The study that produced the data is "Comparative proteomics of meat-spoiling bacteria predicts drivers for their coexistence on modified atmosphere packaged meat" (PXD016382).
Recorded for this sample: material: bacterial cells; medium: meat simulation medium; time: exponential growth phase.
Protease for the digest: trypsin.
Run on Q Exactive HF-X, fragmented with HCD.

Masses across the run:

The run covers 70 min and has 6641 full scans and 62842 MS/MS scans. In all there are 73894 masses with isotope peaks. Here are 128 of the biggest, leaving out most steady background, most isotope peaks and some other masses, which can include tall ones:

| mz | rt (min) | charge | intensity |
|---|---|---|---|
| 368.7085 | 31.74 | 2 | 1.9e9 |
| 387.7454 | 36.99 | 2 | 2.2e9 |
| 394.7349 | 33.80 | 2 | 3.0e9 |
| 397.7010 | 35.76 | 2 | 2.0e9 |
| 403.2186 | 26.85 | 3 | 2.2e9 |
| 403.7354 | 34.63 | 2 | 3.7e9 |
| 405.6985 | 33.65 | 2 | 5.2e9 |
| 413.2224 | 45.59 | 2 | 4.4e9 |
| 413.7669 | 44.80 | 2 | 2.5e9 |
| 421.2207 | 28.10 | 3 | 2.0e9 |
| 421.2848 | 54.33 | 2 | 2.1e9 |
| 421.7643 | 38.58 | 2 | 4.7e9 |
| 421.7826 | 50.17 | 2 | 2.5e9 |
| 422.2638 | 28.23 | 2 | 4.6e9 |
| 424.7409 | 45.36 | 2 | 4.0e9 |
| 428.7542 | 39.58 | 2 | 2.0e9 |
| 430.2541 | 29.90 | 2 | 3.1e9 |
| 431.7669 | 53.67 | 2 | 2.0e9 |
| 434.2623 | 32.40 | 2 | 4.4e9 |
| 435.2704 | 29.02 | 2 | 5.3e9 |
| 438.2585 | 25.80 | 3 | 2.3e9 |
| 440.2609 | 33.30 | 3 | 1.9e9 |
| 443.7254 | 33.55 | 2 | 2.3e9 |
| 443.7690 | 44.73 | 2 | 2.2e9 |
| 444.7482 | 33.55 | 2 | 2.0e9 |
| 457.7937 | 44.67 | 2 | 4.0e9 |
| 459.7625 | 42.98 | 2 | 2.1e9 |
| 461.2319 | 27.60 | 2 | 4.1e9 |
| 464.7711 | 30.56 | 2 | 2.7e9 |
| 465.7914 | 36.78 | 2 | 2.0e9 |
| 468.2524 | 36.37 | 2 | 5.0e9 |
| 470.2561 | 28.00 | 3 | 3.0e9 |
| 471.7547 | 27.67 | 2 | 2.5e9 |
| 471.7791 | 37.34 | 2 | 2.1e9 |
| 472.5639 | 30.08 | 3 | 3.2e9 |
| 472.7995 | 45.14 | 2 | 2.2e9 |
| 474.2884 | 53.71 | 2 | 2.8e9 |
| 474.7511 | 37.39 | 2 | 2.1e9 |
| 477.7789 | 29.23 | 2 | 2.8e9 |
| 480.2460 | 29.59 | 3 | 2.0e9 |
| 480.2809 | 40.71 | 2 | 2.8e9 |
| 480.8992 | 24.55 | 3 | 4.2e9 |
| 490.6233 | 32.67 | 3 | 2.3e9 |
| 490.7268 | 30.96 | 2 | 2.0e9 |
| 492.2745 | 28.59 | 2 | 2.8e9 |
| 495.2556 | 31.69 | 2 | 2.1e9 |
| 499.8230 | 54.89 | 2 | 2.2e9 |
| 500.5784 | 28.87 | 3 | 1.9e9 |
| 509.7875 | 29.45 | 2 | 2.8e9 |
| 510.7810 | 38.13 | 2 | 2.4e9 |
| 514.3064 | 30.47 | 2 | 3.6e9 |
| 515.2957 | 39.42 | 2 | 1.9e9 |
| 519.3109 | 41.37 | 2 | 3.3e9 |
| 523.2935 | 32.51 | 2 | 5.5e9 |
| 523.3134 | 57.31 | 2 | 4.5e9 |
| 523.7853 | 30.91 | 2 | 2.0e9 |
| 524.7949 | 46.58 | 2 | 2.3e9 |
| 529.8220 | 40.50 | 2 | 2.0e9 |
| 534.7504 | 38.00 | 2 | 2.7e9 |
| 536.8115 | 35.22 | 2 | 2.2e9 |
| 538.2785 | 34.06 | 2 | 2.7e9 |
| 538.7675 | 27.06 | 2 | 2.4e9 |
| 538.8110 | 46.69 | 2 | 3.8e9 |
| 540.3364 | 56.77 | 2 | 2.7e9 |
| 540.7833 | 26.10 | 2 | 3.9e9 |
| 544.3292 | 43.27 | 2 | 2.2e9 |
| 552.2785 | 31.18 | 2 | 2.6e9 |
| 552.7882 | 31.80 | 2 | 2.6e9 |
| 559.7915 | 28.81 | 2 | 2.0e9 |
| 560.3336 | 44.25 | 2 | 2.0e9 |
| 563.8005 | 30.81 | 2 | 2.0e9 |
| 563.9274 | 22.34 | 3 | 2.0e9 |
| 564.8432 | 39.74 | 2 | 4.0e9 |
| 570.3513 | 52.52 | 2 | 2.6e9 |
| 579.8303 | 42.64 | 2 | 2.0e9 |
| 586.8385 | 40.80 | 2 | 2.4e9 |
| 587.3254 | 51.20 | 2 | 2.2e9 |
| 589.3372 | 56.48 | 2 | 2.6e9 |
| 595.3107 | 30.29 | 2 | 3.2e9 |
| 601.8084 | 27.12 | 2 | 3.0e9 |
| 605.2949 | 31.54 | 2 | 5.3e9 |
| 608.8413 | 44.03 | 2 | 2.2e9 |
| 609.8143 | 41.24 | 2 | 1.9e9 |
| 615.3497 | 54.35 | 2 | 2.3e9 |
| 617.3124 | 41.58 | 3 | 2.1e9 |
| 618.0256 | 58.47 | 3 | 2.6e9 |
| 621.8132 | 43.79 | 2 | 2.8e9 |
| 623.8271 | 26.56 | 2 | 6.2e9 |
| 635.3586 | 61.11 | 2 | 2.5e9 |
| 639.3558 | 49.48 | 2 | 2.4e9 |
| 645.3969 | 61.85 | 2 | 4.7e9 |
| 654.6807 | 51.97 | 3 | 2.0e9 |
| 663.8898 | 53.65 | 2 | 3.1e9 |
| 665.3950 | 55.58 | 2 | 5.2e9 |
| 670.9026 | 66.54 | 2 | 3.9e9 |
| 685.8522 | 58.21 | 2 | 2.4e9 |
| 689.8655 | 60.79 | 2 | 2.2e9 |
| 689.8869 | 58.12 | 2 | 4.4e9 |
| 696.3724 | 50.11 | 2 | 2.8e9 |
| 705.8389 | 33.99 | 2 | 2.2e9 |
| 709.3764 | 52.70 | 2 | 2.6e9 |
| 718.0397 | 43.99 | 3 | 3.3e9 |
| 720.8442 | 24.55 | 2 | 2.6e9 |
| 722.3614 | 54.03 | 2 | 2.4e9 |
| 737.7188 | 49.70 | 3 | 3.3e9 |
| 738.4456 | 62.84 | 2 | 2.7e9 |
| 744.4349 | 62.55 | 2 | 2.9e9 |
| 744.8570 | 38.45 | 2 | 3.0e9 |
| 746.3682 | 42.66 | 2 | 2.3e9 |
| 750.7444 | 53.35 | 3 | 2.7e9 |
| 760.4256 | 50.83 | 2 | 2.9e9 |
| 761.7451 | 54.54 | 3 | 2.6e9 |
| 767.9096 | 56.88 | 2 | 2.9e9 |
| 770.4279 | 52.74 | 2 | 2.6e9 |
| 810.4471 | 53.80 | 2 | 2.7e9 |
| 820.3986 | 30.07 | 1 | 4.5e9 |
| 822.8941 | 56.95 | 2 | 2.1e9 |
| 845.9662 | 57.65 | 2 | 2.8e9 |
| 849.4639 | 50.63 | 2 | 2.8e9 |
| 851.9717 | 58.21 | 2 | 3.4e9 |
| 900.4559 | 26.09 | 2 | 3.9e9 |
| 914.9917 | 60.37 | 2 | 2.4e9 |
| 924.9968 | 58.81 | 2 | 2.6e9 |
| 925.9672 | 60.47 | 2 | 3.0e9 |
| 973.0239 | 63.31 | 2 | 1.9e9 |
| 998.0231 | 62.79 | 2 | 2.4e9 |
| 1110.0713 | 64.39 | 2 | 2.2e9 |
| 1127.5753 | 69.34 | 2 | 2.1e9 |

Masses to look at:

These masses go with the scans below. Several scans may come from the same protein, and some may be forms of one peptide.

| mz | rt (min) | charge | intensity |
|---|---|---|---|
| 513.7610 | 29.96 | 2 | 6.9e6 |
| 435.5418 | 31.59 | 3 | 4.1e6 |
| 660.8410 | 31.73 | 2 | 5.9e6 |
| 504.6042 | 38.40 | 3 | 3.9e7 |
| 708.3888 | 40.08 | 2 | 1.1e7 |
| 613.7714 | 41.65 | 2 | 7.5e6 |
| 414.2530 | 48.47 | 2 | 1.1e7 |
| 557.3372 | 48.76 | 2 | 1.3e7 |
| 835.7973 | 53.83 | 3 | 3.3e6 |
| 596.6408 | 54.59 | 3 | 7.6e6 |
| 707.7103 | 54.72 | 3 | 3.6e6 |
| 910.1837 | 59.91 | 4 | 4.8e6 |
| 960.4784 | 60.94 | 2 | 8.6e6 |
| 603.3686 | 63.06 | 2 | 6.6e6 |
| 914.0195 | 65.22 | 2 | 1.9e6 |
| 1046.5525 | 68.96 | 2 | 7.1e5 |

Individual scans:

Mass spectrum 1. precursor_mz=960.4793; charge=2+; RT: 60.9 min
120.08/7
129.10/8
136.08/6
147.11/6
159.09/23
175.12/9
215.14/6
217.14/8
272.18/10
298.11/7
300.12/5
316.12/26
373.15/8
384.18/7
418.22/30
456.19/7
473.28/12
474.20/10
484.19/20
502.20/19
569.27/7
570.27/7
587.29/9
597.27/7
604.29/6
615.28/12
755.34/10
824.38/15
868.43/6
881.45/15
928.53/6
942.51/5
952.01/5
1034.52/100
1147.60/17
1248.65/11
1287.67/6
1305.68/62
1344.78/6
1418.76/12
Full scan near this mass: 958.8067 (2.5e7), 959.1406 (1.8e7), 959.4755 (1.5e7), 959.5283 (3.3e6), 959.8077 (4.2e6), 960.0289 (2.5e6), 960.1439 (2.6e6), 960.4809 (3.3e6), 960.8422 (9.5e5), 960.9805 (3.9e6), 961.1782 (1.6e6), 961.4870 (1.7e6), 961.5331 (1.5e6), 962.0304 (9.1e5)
Leading candidate: EGEWIGTLPIGYADGWR (near certain)
Source protein: Alanine racemase (alr, A0AAW9JZ65)
Labelled peaks:
m/z 1034.52: y9
m/z 1305.68: y12
m/z 418.22: y3
m/z 316.12: b3
m/z 159.09: imm. W
m/z 484.19: b4-H2O
m/z 502.20: b4
m/z 1147.60: y10
m/z 824.38: y7
m/z 1418.76: y13
m/z 1248.65: y11
m/z 474.20: a4
m/z 755.34: b7-H2O
m/z 175.12: y1
m/z 373.15: internal GEW
m/z 597.27: b5-H2O
m/z 298.11: b3-H2O
m/z 215.14: internal TL
m/z 604.29: y5
m/z 868.43: b8-H2O
m/z 1287.67: y12-H2O
m/z 136.08: imm. Y

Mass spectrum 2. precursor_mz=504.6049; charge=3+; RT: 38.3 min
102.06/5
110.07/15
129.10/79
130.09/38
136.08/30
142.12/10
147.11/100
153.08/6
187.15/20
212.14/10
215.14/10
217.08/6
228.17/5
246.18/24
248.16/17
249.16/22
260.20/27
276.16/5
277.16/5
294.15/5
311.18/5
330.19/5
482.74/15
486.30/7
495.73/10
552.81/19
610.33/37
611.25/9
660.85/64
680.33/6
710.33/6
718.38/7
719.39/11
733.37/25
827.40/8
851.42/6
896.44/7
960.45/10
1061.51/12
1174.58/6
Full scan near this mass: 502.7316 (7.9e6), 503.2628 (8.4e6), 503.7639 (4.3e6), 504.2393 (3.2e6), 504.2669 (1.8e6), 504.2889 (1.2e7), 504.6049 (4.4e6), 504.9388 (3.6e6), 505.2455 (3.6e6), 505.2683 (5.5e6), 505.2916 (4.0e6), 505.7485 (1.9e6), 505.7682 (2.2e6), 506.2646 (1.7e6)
Leading candidate: unassigned

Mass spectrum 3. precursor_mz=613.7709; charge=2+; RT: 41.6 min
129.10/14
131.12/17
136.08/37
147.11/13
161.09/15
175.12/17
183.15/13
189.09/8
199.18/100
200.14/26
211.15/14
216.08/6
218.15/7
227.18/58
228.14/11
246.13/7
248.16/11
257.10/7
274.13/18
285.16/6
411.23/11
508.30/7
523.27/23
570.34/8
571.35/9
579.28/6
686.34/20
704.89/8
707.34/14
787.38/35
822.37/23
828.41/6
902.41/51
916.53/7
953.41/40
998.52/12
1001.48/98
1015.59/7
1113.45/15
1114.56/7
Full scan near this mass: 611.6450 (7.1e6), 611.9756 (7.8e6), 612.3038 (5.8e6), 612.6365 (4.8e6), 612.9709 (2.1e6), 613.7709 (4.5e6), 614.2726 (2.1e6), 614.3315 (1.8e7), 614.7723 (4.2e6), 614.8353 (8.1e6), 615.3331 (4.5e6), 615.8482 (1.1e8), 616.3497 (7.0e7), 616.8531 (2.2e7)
Leading candidate: IC(cam)MDQC(cam)MIR (near certain)
Source protein: Alanine racemase (alr, A0AAW9JZ65)
Labelled peaks:
m/z 953.41: y7
m/z 822.37: y6
m/z 274.13: b2
m/z 175.12: y1
m/z 1113.45: y8
m/z 707.34: y5
m/z 246.13: a2
m/z 579.28: y4
Probable second peptide in the scan: IIVDTYGGYAR/2 at m/z 614.33, with b2 227.18, y5 523.27, y6 686.34, y7 787.38, y8 902.41, y9 1001.48

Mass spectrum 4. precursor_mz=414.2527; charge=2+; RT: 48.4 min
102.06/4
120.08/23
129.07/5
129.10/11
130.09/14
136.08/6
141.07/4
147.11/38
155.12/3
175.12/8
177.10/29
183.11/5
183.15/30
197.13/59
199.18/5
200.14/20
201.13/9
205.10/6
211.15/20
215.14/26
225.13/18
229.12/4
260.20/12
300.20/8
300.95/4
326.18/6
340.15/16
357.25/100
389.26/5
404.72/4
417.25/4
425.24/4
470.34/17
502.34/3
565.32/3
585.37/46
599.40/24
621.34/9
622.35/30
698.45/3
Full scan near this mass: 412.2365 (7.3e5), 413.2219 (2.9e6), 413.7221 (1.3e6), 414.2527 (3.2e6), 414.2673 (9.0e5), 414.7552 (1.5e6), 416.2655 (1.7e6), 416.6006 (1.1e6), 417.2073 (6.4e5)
Leading candidate: ELDLPIK (near certain)
Source protein: Alanine racemase (alr, A0AAW9JZ65)
Labelled peaks:
m/z 357.25: y3
m/z 585.37: y5
m/z 147.11: y1
m/z 183.15: internal LP-CO
m/z 215.14: a2
m/z 211.15: internal LP
m/z 225.13: b2-H2O
m/z 470.34: y4
m/z 340.15: b3-H2O
m/z 130.09: y1-NH3
m/z 260.20: y2
m/z 129.10: y1-H2O
m/z 201.13: internal LD-CO
m/z 326.18: internal DLP
m/z 102.06: a1
m/z 229.12: internal LD
m/z 698.45: y6

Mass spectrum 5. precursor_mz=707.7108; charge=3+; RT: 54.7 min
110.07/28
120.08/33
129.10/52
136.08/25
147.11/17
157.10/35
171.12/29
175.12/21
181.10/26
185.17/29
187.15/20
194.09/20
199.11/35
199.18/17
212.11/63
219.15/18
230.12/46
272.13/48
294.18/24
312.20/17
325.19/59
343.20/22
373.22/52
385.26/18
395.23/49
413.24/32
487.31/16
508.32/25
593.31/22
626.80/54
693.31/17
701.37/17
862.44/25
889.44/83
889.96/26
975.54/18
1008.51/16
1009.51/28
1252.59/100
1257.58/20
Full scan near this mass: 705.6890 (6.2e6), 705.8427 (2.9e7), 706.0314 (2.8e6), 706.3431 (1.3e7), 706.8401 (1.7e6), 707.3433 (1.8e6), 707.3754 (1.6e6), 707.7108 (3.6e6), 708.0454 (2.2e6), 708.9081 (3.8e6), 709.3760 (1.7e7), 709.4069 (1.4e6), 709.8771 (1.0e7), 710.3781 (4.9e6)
Leading candidate: QTIPTITIPEHPVWGMGDK as its M+1 isotope (very likely)
Source protein: histidine kinase (RAK27_04970, A0AAW9JQX7)
Labelled peaks:
m/z 1252.59: y11
m/z 212.11: b2-H2O
m/z 325.19: b3-H2O
m/z 626.80: y11²⁺
m/z 129.10: y1-H2O
m/z 230.12: b2
m/z 413.24: internal TIPT
m/z 110.07: imm. H
m/z 294.18: internal TIP-H2O
m/z 343.20: b3
m/z 593.31: y16³⁺
m/z 147.11: y1
m/z 701.37: prec-H2O³⁺
m/z 693.31: y6
m/z 312.20: internal TIP

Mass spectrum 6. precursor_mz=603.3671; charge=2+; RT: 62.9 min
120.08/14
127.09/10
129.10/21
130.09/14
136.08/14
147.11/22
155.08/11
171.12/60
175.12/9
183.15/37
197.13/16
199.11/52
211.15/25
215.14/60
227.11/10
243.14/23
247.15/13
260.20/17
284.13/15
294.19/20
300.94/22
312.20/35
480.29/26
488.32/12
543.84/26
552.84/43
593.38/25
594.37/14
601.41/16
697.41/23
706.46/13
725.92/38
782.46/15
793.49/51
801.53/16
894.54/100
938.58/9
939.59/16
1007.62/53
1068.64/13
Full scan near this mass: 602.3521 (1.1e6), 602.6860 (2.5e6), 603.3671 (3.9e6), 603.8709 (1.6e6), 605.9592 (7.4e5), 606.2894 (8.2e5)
Leading candidate: TPLTSILGYLK (near certain)
Source protein: histidine kinase (RAK27_04970, A0AAW9JQX7)
Labelled peaks:
m/z 894.54: y8
m/z 171.12: a2
m/z 215.14: internal LT
m/z 1007.62: y9
m/z 199.11: b2
m/z 793.49: y7
m/z 552.84: y10²⁺
m/z 183.15: internal PL-CO
m/z 312.20: b3
m/z 543.84: y10-H2O²⁺
m/z 480.29: y4
m/z 593.38: y5
m/z 211.15: internal PL
m/z 147.11: y1
m/z 129.10: y1-H2O
m/z 294.19: b3-H2O
m/z 260.20: y2
m/z 197.13: internal LT-H2O
m/z 136.08: imm. Y
m/z 130.09: y1-NH3
m/z 706.46: y6

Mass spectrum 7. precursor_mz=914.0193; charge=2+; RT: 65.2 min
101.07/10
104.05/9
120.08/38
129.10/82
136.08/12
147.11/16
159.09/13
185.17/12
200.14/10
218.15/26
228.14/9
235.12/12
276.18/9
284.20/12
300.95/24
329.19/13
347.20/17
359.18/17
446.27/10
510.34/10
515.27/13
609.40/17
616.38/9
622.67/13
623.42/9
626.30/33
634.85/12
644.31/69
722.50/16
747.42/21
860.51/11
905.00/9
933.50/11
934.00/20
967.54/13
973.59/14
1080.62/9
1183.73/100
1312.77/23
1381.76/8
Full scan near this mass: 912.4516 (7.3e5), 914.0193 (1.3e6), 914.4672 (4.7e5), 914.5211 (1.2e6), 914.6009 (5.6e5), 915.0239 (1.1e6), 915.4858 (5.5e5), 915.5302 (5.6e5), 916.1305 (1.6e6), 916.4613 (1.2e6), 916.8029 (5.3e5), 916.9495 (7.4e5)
Leading candidate: (pyro)-QAGFKEPILIMGLVEAK (near certain)
Source protein: Alanine racemase (alr, A0AAW9JZ65)
Labelled peaks:
m/z 1183.73: y11
m/z 129.10: y1-H2O
m/z 644.31: b6
m/z 120.08: imm. F
m/z 626.30: b6-H2O
m/z 218.15: y2
m/z 1312.77: y12
m/z 747.42: y7
m/z 347.20: y3
m/z 147.11: y1
m/z 973.59: y9
m/z 329.19: y3-H2O
m/z 967.54: b9
m/z 515.27: b5
m/z 634.85: b12²⁺
m/z 860.51: y8
m/z 101.07: imm. Q
m/z 200.14: y2-H2O
m/z 446.27: y4
m/z 616.38: y6
m/z 104.05: imm. M
m/z 1080.62: b10
m/z 276.18: internal FK

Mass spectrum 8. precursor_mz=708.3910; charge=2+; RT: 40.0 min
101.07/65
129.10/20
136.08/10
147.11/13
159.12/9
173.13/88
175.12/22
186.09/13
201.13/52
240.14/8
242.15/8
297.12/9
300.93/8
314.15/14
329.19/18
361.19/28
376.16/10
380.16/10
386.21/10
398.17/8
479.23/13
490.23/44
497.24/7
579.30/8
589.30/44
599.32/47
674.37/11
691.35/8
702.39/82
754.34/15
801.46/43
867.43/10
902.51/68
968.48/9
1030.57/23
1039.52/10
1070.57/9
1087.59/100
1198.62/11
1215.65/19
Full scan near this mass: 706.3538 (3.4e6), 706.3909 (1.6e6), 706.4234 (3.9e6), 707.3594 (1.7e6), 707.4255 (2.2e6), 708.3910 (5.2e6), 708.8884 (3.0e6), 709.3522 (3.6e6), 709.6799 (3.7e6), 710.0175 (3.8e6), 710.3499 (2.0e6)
Leading candidate: SLQGQTVLVEGER (near certain)
Source protein: Alanine racemase (alr, A0AAW9JZ65)
Labelled peaks:
m/z 1087.59: y10
m/z 173.13: a2
m/z 702.39: y6
m/z 902.51: y8
m/z 101.07: imm. Q
m/z 201.13: b2
m/z 599.32: y11-H2O²⁺
m/z 589.30: y5
m/z 490.23: y4
m/z 801.46: y7
m/z 361.19: y3
m/z 1030.57: y9
m/z 175.12: y1
m/z 1215.65: y11
m/z 329.19: b3
m/z 314.15: internal QGQ
m/z 186.09: internal QG
m/z 1198.62: y11-NH3
m/z 386.21: b4
m/z 1070.57: y10-NH3
m/z 242.15: internal LQ
m/z 497.24: b5-NH3

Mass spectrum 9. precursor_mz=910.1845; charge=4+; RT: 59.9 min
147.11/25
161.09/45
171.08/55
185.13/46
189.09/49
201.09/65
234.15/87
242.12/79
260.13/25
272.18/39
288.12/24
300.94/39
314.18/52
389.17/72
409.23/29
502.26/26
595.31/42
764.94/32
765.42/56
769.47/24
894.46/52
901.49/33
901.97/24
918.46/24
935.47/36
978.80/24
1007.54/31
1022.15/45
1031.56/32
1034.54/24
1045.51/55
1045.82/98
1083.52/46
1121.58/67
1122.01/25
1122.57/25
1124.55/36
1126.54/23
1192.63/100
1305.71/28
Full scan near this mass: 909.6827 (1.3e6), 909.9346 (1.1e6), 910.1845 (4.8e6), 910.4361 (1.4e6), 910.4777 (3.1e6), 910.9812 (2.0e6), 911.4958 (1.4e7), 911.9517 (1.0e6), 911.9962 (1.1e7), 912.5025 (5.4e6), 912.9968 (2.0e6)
Leading candidate: TSAELAEVESYLTHSTSFNC(cam)QGVFTHFATADSK as its M+2 isotope (likely); else TSAELAEVESYLTHSTSFN(deam)C(cam)QGVFTHFATADSK as its M+1 isotope (long shot); else TSAELAEVESYLTHSTSFNC(cam)Q(deam)GVFTHFATADSK as its M+1 isotope (long shot)
Source protein: Alanine racemase (alr, A0AAW9JZ65)
Labelled peaks (best match):
m/z 234.15: y2
m/z 242.12: b3-H2O
m/z 389.17: b4
m/z 171.08: b2-H2O
m/z 314.18: internal AEL
m/z 189.09: b2
m/z 161.09: a2
m/z 1124.55: y10
m/z 502.26: b5
m/z 147.11: y1
m/z 260.13: b3
m/z 288.12: internal SAE
m/z 978.80: y26³⁺

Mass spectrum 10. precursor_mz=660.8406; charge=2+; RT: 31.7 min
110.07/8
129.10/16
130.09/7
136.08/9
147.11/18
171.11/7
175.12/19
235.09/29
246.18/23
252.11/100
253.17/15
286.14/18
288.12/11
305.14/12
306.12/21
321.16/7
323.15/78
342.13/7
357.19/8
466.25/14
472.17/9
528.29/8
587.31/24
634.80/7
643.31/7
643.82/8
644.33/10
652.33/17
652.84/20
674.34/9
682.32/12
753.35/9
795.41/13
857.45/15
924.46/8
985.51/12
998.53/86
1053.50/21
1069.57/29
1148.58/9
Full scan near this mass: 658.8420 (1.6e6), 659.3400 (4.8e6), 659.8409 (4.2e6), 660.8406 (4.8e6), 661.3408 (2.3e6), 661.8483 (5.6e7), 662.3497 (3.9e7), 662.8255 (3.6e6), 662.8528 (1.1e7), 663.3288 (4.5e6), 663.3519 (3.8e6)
Leading candidate: NHAPNLSPEDVK (near certain)
Source protein: histidine kinase (RAK27_04970, A0AAW9JQX7)
Labelled peaks:
m/z 252.11: b2
m/z 998.53: y9
m/z 323.15: b3
m/z 235.09: b2-NH3
m/z 1069.57: y10
m/z 587.31: y5
m/z 246.18: y2
m/z 306.12: b3-NH3
m/z 147.11: y1
m/z 652.33: prec-NH3²⁺
m/z 129.10: y1-H2O
m/z 305.14: b3-H2O
m/z 674.34: y6
m/z 110.07: imm. H
m/z 342.13: internal PED
m/z 130.09: y1-NH3

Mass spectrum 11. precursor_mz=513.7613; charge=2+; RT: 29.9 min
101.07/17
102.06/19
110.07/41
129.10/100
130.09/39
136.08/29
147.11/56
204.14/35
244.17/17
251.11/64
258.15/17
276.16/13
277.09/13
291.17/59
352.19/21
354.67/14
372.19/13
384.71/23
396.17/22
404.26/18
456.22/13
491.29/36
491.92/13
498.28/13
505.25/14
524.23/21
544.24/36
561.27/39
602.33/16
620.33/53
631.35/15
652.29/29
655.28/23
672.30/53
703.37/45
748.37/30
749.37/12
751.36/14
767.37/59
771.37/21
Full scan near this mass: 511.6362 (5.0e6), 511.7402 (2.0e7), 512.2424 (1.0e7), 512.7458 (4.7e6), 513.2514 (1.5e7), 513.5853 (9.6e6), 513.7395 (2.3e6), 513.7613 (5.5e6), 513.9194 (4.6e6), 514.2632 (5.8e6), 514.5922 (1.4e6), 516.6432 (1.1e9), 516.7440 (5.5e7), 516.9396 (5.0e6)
Leading candidate: (pyro)-QFHQQVEK (near certain)
Source protein: Alanine racemase (alr, A0AAW9JZ65)
Labelled peaks:
m/z 129.10: y1-H2O
m/z 147.11: y1
m/z 110.07: imm. H
m/z 130.09: y1-NH3
m/z 652.29: b5
m/z 384.71: y6²⁺
m/z 396.17: b3
m/z 524.23: b4
m/z 102.06: imm. E
m/z 258.15: y2-H2O
m/z 101.07: imm. Q
m/z 631.35: y5
m/z 505.25: prec-NH3²⁺
m/z 751.36: b6
m/z 276.16: y2
Probable second peptide in the scan: KNEGDQVM(ox)ESLSGK/3 at m/z 513.25, with y2 204.14, y3 291.17, b3 372.19, y4 404.26, y5 491.29, b5 544.24, y6 620.33, b6 672.30, y7 767.37, b7 771.37

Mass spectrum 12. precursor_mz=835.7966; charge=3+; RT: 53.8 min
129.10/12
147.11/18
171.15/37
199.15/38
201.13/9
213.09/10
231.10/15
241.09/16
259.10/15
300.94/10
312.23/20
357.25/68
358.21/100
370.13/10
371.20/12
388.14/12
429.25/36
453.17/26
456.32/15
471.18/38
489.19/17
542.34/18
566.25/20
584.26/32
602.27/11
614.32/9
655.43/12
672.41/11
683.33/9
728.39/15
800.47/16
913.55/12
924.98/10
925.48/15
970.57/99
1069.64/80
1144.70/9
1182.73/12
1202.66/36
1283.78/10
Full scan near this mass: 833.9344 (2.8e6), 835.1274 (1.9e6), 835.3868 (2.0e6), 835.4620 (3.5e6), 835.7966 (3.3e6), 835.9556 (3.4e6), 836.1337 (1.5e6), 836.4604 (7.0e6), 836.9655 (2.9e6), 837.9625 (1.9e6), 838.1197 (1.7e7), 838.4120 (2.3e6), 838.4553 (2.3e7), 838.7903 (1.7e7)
Leading candidate: unknown

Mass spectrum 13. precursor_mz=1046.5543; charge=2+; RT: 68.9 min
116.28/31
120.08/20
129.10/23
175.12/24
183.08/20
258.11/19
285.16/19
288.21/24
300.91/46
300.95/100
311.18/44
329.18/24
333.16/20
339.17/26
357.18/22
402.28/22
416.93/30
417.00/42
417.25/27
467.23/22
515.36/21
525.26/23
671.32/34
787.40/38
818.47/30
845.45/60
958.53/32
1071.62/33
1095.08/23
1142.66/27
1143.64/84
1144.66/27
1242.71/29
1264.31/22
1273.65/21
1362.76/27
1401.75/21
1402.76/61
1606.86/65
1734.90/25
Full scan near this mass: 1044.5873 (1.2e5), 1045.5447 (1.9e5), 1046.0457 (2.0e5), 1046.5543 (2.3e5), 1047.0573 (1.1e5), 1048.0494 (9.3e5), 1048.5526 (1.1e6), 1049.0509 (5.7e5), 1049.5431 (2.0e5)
Leading candidate: EAGVQGFC(cam)VALIDEALELR as its M+2 isotope (near certain)
Source protein: Alanine racemase (alr, A0AAW9JZ65)
Labelled peaks:
m/z 1402.76: y12 M+1
m/z 845.45: y7
m/z 671.32: b7-H2O
m/z 1071.62: y9
m/z 958.53: y8
m/z 417.25: y3
m/z 1142.66: y10
m/z 339.17: b4-H2O
m/z 288.21: y2
m/z 175.12: y1
m/z 357.18: b4
m/z 467.23: b5-H2O
m/z 1401.75: y12
m/z 333.16: internal QGF
m/z 120.08: imm. F
m/z 183.08: b2-H2O
m/z 258.11: b3
m/z 285.16: internal GVQ

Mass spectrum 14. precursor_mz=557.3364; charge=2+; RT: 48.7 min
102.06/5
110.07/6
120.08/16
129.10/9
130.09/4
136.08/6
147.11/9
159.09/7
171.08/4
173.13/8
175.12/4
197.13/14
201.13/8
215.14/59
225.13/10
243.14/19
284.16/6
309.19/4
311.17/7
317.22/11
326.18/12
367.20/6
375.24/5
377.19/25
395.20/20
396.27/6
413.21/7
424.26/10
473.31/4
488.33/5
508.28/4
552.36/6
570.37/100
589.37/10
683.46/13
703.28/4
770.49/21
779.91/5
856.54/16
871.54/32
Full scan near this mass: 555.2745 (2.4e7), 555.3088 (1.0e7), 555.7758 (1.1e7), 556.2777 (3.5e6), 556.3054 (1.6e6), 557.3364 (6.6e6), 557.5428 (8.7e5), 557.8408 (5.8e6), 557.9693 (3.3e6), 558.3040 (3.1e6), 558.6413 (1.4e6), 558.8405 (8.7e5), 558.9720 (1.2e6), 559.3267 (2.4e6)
Leading candidate: ELTSLPGVGIK (near certain)
Source protein: Endonuclease III (nth, A0AAW9K0V4)
Labelled peaks:
m/z 570.37: y6
m/z 215.14: a2
m/z 871.54: y9
m/z 770.49: y8
m/z 243.14: b2
m/z 683.46: y7
m/z 326.18: b3-H2O
m/z 317.22: y3
m/z 225.13: b2-H2O
m/z 424.26: internal PGVGI
m/z 129.10: y1-H2O
m/z 147.11: y1
m/z 413.21: b4-H2O
m/z 311.17: internal PGVG
m/z 102.06: a1
m/z 473.31: y5
m/z 130.09: y1-NH3
Probable second peptide in the scan: ISDFTHDPAVTISLR/3 at m/z 557.97, with y1 175.12, b2 201.13, y3 375.24, y4 488.33, y5 589.37, y8 856.54

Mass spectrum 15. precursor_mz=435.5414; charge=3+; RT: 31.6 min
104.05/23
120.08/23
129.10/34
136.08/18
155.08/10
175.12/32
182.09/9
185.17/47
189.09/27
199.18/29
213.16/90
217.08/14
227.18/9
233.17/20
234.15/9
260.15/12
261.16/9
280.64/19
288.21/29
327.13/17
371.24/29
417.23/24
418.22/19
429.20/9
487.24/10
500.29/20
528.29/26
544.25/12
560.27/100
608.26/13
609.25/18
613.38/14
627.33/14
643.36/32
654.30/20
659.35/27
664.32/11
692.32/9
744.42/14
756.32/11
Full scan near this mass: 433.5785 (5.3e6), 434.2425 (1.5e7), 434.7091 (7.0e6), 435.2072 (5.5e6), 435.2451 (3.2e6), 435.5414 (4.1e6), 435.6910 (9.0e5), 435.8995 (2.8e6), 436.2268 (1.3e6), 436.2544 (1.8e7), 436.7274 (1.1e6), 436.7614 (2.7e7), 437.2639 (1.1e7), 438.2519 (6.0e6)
Leading candidate: QAMTNMSHDLR as its M+1 isotope (toss-up)
Source protein: histidine kinase (RAK27_04970, A0AAW9JQX7), if the peptide is right
Labelled peaks:
m/z 175.12: y1
m/z 288.21: y2
m/z 104.05: imm. M
m/z 627.33: y5
m/z 487.24: y8²⁺
m/z 429.20: prec-H2O³⁺
m/z 182.09: b2-H2O

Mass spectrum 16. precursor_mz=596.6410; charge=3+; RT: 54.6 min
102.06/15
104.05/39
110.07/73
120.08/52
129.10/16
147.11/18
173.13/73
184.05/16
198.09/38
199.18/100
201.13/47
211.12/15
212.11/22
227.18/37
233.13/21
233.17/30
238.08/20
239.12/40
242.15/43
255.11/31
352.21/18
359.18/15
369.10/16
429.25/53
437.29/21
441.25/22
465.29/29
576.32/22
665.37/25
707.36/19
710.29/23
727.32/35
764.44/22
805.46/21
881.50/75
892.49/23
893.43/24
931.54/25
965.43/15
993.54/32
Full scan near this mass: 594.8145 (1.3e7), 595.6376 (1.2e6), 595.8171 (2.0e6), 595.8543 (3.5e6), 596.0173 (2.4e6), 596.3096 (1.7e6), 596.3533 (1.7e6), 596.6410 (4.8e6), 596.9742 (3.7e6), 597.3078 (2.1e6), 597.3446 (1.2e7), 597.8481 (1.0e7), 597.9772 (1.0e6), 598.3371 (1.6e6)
Leading candidate: TIHAIEVMGEMFPNAK (very likely)
Source protein: Endonuclease III (nth, A0AAW9K0V4)
Labelled peaks:
m/z 110.07: imm. H
m/z 429.25: y4
m/z 120.08: imm. F
m/z 201.13: y2-NH3
m/z 104.05: imm. M
m/z 665.37: b6
m/z 893.43: y8
m/z 764.44: b7
m/z 576.32: y5
m/z 707.36: y6
m/z 147.11: y1
m/z 352.21: b3
m/z 129.10: y1-H2O
m/z 359.18: internal FPN
m/z 102.06: imm. E

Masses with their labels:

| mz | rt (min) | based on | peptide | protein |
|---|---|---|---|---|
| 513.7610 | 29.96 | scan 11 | (pyro)-QFHQQVEK | alr |
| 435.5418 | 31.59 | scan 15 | QAMTNMSHDLR as its M+1 isotope (uncertain) | histidine kinase (A0AAW9JQX7), if the peptide is right |
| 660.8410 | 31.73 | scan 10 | NHAPNLSPEDVK | histidine kinase (A0AAW9JQX7) |
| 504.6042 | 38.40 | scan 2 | unassigned | - |
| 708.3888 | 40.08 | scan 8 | SLQGQTVLVEGER | alr |
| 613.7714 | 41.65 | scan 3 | IC(cam)MDQC(cam)MIR | alr |
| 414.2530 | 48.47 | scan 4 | ELDLPIK | alr |
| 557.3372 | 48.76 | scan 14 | ELTSLPGVGIK | nth |
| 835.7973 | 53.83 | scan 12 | unassigned | - |
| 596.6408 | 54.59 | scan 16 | TIHAIEVMGEMFPNAK | nth |
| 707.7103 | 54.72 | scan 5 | QTIPTITIPEHPVWGMGDK as its M+1 isotope | histidine kinase (A0AAW9JQX7) |
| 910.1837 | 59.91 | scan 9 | TSAELAEVESYLTHSTSFNC(cam)QGVFTHFATADSK as its M+2 isotope (uncertain) | alr |
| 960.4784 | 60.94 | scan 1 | EGEWIGTLPIGYADGWR | alr |
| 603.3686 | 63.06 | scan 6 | TPLTSILGYLK | histidine kinase (A0AAW9JQX7) |
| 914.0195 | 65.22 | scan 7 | (pyro)-QAGFKEPILIMGLVEAK | alr |
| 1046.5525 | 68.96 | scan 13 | EAGVQGFC(cam)VALIDEALELR as its M+2 isotope | alr |

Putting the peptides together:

- Scans 1, 3, 4, 7, 8, 9, 11 and 13: 8 peptides of Alanine racemase (alr, A0AAW9JZ65). These scans cover residues 57-92, 148-180, 184-191, 240-246, 279-295, 297-309 and 316-324 of its 375 residues.
- Scans 5, 6 and 10: 3 peptides of histidine kinase (RAK27_04970, A0AAW9JQX7). These scans cover residues 95-105, 177-195 and 236-247 of its 302 residues. Scan 15 may belong here too.
- Scans 14 and 16: 2 peptides of Endonuclease III (nth, A0AAW9K0V4). These scans cover residues 7-22 and 111-121 of its 214 residues.